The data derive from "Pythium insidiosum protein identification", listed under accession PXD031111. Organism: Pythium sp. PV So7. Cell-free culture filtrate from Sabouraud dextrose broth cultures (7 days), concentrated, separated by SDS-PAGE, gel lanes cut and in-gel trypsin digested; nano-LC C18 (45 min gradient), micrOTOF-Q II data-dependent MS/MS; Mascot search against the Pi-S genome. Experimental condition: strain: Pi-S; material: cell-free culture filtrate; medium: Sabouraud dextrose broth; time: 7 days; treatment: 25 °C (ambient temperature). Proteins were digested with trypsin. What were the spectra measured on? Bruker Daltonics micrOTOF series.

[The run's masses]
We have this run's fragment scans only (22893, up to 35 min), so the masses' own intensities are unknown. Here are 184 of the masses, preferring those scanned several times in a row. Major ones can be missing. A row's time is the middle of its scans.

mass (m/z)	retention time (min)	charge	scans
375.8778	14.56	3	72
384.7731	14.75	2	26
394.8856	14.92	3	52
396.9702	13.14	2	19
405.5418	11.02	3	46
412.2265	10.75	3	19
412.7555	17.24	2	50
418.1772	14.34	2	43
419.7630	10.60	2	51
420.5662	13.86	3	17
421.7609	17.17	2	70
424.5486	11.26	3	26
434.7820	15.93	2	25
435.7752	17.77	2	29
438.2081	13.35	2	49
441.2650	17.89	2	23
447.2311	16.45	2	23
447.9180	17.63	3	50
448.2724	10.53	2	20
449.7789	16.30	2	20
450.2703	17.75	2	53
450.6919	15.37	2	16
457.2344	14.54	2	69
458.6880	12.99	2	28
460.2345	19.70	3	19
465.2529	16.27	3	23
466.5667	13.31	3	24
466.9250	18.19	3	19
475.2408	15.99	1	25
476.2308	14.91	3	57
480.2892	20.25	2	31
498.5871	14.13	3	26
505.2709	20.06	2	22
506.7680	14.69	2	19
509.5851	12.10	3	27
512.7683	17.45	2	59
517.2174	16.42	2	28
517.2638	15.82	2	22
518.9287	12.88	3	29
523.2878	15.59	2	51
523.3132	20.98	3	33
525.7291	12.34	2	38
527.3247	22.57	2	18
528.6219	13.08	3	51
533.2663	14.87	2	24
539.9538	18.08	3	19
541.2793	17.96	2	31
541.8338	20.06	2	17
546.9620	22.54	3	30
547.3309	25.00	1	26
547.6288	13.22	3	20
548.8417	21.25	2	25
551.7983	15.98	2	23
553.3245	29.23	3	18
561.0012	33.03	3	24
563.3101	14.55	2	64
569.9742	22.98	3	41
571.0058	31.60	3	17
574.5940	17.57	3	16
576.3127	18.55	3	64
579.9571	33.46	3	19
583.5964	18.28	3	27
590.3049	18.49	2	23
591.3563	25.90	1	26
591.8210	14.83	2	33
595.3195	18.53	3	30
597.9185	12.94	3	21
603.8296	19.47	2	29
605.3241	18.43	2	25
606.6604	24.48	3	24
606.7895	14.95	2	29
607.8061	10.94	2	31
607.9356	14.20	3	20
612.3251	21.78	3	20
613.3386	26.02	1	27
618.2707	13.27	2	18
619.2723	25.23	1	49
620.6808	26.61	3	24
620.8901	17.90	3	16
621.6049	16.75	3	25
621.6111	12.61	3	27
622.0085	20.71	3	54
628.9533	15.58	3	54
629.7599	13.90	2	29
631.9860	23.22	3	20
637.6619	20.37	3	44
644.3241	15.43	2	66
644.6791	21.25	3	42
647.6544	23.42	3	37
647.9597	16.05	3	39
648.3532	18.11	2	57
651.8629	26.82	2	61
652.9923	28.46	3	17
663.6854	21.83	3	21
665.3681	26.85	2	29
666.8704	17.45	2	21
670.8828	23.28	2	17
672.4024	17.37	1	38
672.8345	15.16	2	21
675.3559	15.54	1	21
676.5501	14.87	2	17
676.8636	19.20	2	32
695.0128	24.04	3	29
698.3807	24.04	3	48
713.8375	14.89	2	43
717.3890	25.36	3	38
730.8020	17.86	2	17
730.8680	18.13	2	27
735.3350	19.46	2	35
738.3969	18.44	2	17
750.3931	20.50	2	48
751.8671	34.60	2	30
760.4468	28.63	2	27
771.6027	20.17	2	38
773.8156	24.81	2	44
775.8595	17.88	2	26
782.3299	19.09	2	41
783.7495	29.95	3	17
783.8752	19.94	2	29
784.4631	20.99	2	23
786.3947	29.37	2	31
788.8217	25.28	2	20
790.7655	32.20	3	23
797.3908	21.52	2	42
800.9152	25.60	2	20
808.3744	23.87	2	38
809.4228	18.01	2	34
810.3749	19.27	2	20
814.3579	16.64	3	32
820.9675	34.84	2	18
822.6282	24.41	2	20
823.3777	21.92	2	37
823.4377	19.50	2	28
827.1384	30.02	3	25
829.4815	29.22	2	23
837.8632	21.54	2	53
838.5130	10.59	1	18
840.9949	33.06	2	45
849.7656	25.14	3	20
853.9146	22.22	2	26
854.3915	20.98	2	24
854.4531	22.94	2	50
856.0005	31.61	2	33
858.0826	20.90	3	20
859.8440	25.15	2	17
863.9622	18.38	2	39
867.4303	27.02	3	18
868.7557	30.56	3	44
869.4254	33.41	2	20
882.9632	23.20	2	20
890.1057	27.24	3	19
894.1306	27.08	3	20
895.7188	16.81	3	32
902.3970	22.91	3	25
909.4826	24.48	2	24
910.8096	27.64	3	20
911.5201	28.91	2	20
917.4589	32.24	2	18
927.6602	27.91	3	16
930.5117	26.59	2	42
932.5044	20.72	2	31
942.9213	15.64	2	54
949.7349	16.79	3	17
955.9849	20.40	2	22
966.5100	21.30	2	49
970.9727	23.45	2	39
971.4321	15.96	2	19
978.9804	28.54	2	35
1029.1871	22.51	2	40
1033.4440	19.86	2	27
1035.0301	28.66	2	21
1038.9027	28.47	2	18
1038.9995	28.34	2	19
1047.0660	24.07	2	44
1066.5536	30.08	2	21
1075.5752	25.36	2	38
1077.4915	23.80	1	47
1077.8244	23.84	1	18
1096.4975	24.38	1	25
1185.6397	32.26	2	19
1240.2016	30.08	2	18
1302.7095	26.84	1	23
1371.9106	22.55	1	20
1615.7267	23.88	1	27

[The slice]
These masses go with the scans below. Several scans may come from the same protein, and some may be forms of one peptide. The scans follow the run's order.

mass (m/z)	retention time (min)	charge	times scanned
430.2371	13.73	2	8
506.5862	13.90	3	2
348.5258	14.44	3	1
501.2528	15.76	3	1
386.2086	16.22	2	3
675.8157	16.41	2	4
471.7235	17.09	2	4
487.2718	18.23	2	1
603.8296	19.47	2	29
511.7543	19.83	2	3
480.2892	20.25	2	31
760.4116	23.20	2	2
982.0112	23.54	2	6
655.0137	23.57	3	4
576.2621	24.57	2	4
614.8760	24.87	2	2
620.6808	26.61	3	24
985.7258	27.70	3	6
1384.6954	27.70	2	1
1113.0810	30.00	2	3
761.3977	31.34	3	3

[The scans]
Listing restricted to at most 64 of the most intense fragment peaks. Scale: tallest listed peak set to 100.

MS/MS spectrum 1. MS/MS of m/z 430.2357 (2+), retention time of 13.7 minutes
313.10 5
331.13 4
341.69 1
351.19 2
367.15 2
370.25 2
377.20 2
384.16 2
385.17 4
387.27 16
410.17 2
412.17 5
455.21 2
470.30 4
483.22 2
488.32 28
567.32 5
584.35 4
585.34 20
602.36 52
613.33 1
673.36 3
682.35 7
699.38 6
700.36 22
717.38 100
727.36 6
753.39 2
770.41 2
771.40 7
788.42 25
ID: AADNTVLR (near certain)
Fragment ions:
m/z 387.27: y3+
m/z 488.32: y4+
m/z 602.36: y5+
m/z 717.38: y6+
m/z 788.42: y7+
m/z 470.30: y4-H2O+
m/z 584.35: y5-H2O+
m/z 585.34: y5-NH3+
m/z 699.38: y6-H2O+
m/z 700.36: y6-NH3+
m/z 770.41: y7-H2O+
m/z 771.40: y7-NH3+
m/z 331.13: internal-DNT

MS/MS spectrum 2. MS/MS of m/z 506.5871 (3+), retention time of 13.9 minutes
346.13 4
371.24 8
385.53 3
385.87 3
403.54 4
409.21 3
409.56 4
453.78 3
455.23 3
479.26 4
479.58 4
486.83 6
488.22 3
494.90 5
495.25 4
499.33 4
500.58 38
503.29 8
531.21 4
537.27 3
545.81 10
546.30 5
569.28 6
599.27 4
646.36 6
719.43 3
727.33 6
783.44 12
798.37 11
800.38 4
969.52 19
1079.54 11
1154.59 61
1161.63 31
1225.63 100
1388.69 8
ID: EYAGQWHM[+15.9949]KPVR (very likely)
Fragment ions:
m/z 371.24: y3+
m/z 499.33: y4+
m/z 783.44: y6+
m/z 969.52: y7+
m/z 1154.59: y9+
m/z 385.53: y9+++
m/z 1225.63: y10+
m/z 409.21: y10+++
m/z 1388.69: y11+
m/z 719.43: y6-CH4SO+
m/z 569.28: y9-NH3++
m/z 1161.63: y10-CH4SO+
m/z 500.58: precursor-H2O+++
m/z 385.87: y9+++ 13C

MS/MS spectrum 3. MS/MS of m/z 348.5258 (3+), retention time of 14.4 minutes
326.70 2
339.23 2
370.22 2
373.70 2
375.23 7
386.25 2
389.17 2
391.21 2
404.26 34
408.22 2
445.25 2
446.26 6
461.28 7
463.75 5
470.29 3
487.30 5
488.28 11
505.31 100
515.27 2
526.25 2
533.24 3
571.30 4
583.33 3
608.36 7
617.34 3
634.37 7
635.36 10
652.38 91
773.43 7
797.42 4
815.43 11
ID: VEYFTTKR (near certain)
Fragment ions:
m/z 404.26: y3+
m/z 505.31: y4+
m/z 652.38: y5+
m/z 815.43: y6+
m/z 408.22: y6++
m/z 386.25: y3-H2O+
m/z 487.30: y4-H2O+
m/z 488.28: y4-NH3+
m/z 634.37: y5-H2O+
m/z 797.42: y6-H2O+

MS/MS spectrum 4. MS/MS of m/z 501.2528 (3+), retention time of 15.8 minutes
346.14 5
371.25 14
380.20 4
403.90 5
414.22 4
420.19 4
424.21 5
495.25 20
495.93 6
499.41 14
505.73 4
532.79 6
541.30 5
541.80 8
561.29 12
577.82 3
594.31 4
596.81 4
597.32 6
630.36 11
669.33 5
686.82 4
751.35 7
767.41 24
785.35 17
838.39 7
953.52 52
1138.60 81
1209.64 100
Relative to scan 2, this peptide measures about 16.00 Da lighter. Shifted by that mass: scan 2's y7+ to 953.52, y9+ to 1138.60, y10+ to 1209.64.
ID: EYAGQWHMKPVR (very likely)
Fragment ions:
m/z 371.25: y3+
m/z 953.52: y7+
m/z 1138.60: y9+
m/z 1209.64: y10+
m/z 561.29: y9-NH3++
m/z 596.81: y10-NH3++
m/z 346.14: b3-H2O+
m/z 495.25: precursor-H2O+++

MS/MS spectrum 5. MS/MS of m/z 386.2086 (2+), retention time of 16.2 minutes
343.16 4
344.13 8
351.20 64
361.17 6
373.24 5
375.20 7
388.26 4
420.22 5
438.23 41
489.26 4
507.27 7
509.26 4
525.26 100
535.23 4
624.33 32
ID: FVSSFGK (near certain)
Fragment ions:
m/z 351.20: y3+
m/z 438.23: y4+
m/z 525.26: y5+
m/z 624.33: y6+
m/z 420.22: y4-H2O+

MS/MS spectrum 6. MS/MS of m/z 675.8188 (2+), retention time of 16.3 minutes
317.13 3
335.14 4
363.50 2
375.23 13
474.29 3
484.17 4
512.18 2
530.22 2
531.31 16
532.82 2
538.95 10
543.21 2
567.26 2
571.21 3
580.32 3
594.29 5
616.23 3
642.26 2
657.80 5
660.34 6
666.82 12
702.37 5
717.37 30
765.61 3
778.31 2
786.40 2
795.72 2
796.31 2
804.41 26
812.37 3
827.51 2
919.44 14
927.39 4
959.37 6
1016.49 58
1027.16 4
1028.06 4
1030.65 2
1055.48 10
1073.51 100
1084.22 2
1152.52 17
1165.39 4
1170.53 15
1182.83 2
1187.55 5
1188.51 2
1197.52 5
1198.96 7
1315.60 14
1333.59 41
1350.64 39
ID: YNGPDSGEGVLDK (near certain)
Fragment ions:
m/z 375.23: y3+
m/z 474.29: y4+
m/z 531.31: y5+
m/z 717.37: y7+
m/z 804.41: y8+
m/z 919.44: y9+
m/z 1016.49: y10+
m/z 1073.51: y11+
m/z 1187.55: y12+
m/z 594.29: y12++
m/z 335.14: b3+
m/z 786.40: y8-H2O+
m/z 1055.48: y11-H2O+
m/z 1170.53: y12-NH3+
m/z 317.13: b3-H2O+
m/z 616.23: b6-H2O+
m/z 959.37: b10-NH3+
m/z 666.82: precursor-H2O++

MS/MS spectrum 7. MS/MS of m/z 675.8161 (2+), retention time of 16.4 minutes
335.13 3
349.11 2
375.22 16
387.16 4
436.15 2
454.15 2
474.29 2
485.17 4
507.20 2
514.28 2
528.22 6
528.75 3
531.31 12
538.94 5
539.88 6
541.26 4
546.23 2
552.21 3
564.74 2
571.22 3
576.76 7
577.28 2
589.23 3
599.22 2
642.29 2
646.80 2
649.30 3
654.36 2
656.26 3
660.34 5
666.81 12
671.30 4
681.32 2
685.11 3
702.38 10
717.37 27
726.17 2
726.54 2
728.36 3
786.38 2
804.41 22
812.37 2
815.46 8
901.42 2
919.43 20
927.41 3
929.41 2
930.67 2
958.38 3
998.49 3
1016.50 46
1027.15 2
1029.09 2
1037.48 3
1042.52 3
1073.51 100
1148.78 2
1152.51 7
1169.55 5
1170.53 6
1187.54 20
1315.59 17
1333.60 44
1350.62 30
Same precursor as scan 6 and at about the same time. The peaks in common include that scan's y4+, y5+, y7+, y8+, y9+, y10+, y11+ and y12+.
ID: YNGPDSGEGVLDK (near certain)
Fragment ions:
m/z 375.22: y3+
m/z 474.29: y4+
m/z 531.31: y5+
m/z 660.34: y6+
m/z 717.37: y7+
m/z 804.41: y8+
m/z 919.43: y9+
m/z 1016.50: y10+
m/z 1073.51: y11+
m/z 1187.54: y12+
m/z 335.13: b3+
m/z 514.28: y5-NH3+
m/z 901.42: y9-H2O+
m/z 998.49: y10-H2O+
m/z 528.75: y11-NH3++
m/z 1169.55: y12-H2O+
m/z 1170.53: y12-NH3+
m/z 958.38: b10-H2O+
m/z 666.81: precursor-H2O++
m/z 1350.62: precursor+

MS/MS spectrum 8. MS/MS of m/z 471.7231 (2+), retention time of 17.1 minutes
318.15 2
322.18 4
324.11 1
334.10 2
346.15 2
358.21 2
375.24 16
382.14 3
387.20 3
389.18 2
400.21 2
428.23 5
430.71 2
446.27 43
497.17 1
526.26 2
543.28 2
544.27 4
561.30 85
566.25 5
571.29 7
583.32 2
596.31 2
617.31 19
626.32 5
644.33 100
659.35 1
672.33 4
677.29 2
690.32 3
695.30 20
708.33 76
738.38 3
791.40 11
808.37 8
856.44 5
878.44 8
ID: SFM[+15.9949]DALSR (very likely)
Fragment ions:
m/z 375.24: y3+
m/z 446.27: y4+
m/z 561.30: y5+
m/z 708.33: y6+
m/z 382.14: b3+
m/z 497.17: b4+
m/z 358.21: y3-NH3+
m/z 544.27: y5-NH3+
m/z 644.33: y6-CH4SO+
m/z 690.32: y6-H2O+
m/z 791.40: y7-CH4SO+
m/z 318.15: b3-CH4SO+
m/z 334.10: internal-M[+15.9949]DA

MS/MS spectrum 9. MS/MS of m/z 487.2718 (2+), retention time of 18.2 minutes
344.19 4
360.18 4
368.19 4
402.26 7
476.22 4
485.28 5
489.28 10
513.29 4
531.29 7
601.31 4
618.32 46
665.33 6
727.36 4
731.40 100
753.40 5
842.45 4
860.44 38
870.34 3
ID: IEISELNR (very likely)
Fragment ions:
m/z 531.29: y4+
m/z 618.32: y5+
m/z 731.40: y6+
m/z 860.44: y7+
m/z 842.45: y7-H2O+

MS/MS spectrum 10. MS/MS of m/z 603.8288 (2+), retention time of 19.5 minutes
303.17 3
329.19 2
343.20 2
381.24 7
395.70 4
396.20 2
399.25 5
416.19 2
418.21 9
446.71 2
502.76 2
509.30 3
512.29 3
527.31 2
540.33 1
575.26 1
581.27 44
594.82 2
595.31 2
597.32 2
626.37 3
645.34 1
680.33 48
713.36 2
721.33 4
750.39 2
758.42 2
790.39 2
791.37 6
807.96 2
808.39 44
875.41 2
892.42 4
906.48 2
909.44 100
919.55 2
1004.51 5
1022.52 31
ID: ALITQVYDGAR (near certain)
Fragment ions:
m/z 303.17: y3+
m/z 418.21: y4+
m/z 581.27: y5+
m/z 680.33: y6+
m/z 808.39: y7+
m/z 909.44: y8+
m/z 1022.52: y9+
m/z 527.31: b5+
m/z 790.39: y7-H2O+
m/z 791.37: y7-NH3+
m/z 395.70: y7-H2O++
m/z 892.42: y8-NH3+
m/z 446.71: y8-NH3++
m/z 1004.51: y9-H2O+
m/z 502.76: y9-H2O++
m/z 509.30: b5-H2O+
m/z 594.82: precursor-H2O++
m/z 595.31: precursor-NH3++

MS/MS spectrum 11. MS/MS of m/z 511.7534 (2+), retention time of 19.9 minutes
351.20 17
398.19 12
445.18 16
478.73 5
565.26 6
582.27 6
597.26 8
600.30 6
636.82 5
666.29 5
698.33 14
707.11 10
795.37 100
ID: NLPTMDFGK (near certain)
Fragment ions:
m/z 351.20: y3+
m/z 597.26: y5+
m/z 698.33: y6+
m/z 795.37: y7+
m/z 398.19: y7++

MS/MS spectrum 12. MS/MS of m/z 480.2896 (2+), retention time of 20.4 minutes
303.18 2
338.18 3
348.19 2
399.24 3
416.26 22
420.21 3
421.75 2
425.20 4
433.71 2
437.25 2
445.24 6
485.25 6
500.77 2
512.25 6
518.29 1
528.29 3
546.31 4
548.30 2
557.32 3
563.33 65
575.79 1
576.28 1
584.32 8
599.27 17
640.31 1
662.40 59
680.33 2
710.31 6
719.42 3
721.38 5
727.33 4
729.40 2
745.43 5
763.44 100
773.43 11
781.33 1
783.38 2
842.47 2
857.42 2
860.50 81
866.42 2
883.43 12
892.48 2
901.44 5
ID: VPTVFLGAR (near certain)
Fragment ions:
m/z 416.26: y4+
m/z 563.33: y5+
m/z 662.40: y6+
m/z 763.44: y7+
m/z 860.50: y8+
m/z 399.24: y4-NH3+
m/z 546.31: y5-NH3+
m/z 745.43: y7-H2O+
m/z 421.75: y8-H2O++

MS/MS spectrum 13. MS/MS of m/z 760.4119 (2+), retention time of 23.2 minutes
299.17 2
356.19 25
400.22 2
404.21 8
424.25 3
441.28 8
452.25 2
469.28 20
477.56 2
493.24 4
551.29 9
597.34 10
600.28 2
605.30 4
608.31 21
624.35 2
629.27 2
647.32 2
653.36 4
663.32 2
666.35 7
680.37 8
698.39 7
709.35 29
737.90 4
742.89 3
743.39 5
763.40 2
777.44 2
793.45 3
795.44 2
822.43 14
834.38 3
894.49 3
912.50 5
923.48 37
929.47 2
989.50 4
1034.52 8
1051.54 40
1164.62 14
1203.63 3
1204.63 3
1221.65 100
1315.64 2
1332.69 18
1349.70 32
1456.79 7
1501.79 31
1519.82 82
ID: no peptide assigned

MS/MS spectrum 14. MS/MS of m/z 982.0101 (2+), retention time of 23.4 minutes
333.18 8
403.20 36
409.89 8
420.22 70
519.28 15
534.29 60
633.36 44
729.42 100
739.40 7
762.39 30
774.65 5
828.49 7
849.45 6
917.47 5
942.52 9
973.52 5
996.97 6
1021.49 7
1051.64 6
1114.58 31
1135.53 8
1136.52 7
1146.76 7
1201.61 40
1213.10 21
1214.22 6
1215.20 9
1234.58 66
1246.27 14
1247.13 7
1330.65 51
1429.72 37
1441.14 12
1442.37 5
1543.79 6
ID: ISYIVESNDNVPLVSTGR (very likely)
Fragment ions:
m/z 420.22: y4+
m/z 519.28: y5+
m/z 729.42: y7+
m/z 828.49: y8+
m/z 942.52: y9+
m/z 1021.49: b9+
m/z 1135.53: b10+
m/z 1234.58: b11+
m/z 1543.79: b14+
m/z 403.20: y4-NH3+

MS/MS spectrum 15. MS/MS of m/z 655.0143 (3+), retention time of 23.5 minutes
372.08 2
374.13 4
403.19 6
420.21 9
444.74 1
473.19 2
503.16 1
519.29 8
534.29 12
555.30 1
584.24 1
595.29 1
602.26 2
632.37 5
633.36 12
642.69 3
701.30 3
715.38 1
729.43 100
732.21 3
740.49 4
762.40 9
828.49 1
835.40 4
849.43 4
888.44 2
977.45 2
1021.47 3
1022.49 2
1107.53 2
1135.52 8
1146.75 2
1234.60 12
Same neutral mass as scan 14, at another charge and at about the same time. Recurring here: that scan's b9+, b10+, b11+, y4+, y5+, y7+ and y8+.
ID: ISYIVESNDNVPLVSTGR (very likely)
Fragment ions:
m/z 420.21: y4+
m/z 519.29: y5+
m/z 632.37: y6+
m/z 729.43: y7+
m/z 828.49: y8+
m/z 1021.47: b9+
m/z 1135.52: b10+
m/z 1234.60: b11+
m/z 403.19: y4-NH3+
m/z 888.44: b8-H2O+
m/z 1107.53: a10+

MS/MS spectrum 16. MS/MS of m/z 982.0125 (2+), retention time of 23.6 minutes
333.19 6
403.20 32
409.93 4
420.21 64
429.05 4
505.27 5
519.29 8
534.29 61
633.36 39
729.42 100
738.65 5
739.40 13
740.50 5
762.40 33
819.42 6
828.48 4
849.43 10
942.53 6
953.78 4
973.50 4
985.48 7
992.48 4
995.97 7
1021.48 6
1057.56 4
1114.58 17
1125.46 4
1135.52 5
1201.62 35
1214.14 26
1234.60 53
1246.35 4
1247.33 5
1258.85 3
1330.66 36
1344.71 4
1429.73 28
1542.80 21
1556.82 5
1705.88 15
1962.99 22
The same precursor as scan 14 and at about the same time. The peaks in common include that scan's b9+, b10+, b11+, y4+, y5+, y7+, y8+ and y9+.
ID: ISYIVESNDNVPLVSTGR (very likely)
Fragment ions:
m/z 333.19: y3+
m/z 420.21: y4+
m/z 519.29: y5+
m/z 729.42: y7+
m/z 828.48: y8+
m/z 942.53: y9+
m/z 1057.56: y10+
m/z 1021.48: b9+
m/z 1135.52: b10+
m/z 1234.60: b11+
m/z 403.20: y4-NH3+
m/z 973.50: precursor-NH3++

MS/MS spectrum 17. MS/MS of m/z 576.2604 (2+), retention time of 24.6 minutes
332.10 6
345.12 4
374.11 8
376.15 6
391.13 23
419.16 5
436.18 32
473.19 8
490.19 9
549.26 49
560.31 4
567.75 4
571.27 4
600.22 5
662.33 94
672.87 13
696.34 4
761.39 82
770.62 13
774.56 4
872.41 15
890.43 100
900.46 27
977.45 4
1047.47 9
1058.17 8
ID: no peptide assigned

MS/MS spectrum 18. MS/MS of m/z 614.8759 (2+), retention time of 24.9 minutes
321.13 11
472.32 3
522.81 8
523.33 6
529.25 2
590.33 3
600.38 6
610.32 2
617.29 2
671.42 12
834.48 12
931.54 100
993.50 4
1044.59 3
ID: ALLPYAQALLR (near certain)
Fragment ions:
m/z 472.32: y4+
m/z 600.38: y5+
m/z 671.42: y6+
m/z 834.48: y7+
m/z 931.54: y8+
m/z 522.81: y9++

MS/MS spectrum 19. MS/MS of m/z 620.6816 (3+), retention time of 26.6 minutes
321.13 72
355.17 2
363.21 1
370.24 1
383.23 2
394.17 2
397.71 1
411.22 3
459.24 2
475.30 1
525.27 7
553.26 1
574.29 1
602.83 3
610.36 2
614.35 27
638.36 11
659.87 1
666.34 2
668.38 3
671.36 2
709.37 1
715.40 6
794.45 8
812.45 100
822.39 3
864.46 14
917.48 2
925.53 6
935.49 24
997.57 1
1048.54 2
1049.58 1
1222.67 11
ID: YTFILPEALPTPE[+14.0157]QVK (long shot); alternatively YTFILPEALPTPEQVK[+14.0157] (long shot)
Fragment ions for the first candidate:
m/z 614.35: y5+
m/z 715.40: y6+
m/z 812.45: y7+
m/z 925.53: y8+
m/z 1222.67: y11+
m/z 668.38: y12++
m/z 525.27: b4+
m/z 638.36: b5+
m/z 864.46: b7+
m/z 935.49: b8+
m/z 794.45: y7-H2O+
m/z 602.83: y11-H2O++
m/z 659.87: y12-NH3++
m/z 394.17: b3-H2O+
m/z 917.48: b8-H2O+
m/z 610.36: a5+
m/z 383.23: internal-ALPT

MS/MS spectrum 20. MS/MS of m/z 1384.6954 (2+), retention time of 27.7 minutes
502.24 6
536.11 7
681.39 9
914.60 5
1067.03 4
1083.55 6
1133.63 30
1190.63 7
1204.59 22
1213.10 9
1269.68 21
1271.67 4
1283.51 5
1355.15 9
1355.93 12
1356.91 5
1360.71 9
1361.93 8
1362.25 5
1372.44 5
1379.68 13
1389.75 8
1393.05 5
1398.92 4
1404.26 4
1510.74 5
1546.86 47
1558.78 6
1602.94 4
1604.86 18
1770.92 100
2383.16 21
ID: unidentified

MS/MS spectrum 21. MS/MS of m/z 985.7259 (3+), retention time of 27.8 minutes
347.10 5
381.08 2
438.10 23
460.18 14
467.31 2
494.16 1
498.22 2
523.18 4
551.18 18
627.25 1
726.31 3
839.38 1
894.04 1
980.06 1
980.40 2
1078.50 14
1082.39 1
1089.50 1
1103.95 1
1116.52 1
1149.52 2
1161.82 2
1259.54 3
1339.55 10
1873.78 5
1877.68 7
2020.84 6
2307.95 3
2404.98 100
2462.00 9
ID: unidentified

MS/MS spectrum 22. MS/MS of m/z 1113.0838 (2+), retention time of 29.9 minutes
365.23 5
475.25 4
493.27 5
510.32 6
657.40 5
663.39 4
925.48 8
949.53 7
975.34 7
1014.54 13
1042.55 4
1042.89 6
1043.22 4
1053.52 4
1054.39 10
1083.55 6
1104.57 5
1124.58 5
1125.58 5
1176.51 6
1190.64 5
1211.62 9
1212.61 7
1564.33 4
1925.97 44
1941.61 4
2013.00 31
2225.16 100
ID: VISPIFDELSAQFDGIQFAK (near certain)
Fragment ions:
m/z 493.27: y4+
m/z 663.39: y6+
m/z 925.48: y8+
m/z 1053.52: y9+
m/z 1124.58: y10+
m/z 1211.62: y11+
m/z 1925.97: y17+
m/z 2013.00: y18+
m/z 510.32: b5+
m/z 657.40: b6+
m/z 1014.54: b9+
m/z 1083.55: b10-H2O+
m/z 1104.57: precursor-NH3++
m/z 2225.16: precursor+
m/z 1125.58: y10+ 13C

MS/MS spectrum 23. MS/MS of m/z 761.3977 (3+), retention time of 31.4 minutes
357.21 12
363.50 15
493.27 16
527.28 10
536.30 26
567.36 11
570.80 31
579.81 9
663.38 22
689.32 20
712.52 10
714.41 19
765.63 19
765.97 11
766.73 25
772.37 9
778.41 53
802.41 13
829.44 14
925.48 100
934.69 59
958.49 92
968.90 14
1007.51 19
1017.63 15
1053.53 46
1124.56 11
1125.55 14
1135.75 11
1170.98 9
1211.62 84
Relative to scan 22, the neutral mass is about 57.02 Da heavier. Recurring here: scan 22's y4+, y6+, y8+, y9+, y10+ and y11+. Moved by the same mass: scan 22's b6+ to 714.41.
ID: [+57.0215]-VISPIFDELSAQFDGIQFAK (likely)
Fragment ions:
m/z 493.27: y4+
m/z 663.38: y6+
m/z 778.41: y7+
m/z 925.48: y8+
m/z 1053.53: y9+
m/z 527.28: y9++
m/z 1124.56: y10+
m/z 1211.62: y11+
m/z 357.21: b3+
m/z 567.36: b5+
m/z 714.41: b6+
m/z 829.44: b7+
m/z 958.49: b8+

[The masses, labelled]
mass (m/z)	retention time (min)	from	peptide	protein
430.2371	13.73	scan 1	AADNTVLR	Transglutaminase elicitor (A0AAD5L8X1)
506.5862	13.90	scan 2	EYAGQWHM[+15.9949]KPVR	Uncharacterized protein (A0AAD5LBP2)
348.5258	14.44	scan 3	VEYFTTKR	Transglutaminase elicitor (A0AAD5L8X1)
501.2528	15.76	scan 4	EYAGQWHMKPVR	Uncharacterized protein (A0AAD5LBP2)
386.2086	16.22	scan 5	FVSSFGK	Uncharacterized protein (A0AAD5LBP2)
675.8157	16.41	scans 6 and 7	YNGPDSGEGVLDK	Transglutaminase elicitor (A0AAD5L8X1)
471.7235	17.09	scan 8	SFM[+15.9949]DALSR	Transglutaminase elicitor (A0AAD5L8X1)
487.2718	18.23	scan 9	IEISELNR	KRT2 of Homo sapiens (or a close relative), a contaminant
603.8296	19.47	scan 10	ALITQVYDGAR	Transglutaminase elicitor (A0AAD5L8X1)
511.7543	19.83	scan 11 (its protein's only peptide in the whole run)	NLPTMDFGK	C2 domain-containing protein (A0AAD5Q8N5) (rests on one peptide)
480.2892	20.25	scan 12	VPTVFLGAR	Transglutaminase elicitor (A0AAD5L8X1)
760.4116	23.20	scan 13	unknown	-
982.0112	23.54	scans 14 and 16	ISYIVESNDNVPLVSTGR	Transglutaminase elicitor (A0AAD5L8X1)
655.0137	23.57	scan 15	ISYIVESNDNVPLVSTGR	Transglutaminase elicitor (A0AAD5L8X1)
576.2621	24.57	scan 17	unknown	-
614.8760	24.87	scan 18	ALLPYAQALLR	Glucose-6-phosphate isomerase (A0AAD5LV99)
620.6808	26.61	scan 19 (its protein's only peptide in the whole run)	YTFILPEALPTPE[+14.0157]QVK (only a guess)	Elicitin (A0AAD5M8W4), if the peptide is right (rests on one peptide)
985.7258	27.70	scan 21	unknown	-
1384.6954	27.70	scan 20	unknown	-
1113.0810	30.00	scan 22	VISPIFDELSAQFDGIQFAK	Thioredoxin domain-containing protein (A0AAD5QEF7)
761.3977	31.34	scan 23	[+57.0215]-VISPIFDELSAQFDGIQFAK (uncertain)	Thioredoxin domain-containing protein (A0AAD5QEF7), if the peptide is right

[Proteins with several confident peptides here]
- Scans 1, 3, 6, 7, 8, 10, 12, 14, 15 and 16: 7 peptides of Transglutaminase elicitor (P43SY_010364, A0AAD5L8X1, Pythium insidiosum). These scans cover residues 146-153, 231-263, 352-377 and 415-422 of its 442 residues.
- Scans 2, 4 and 5: 2 peptides of Uncharacterized protein (P43SY_001271, A0AAD5LBP2, Pythium insidiosum). These scans cover residues 95-106 and 124-130 of its 338 residues.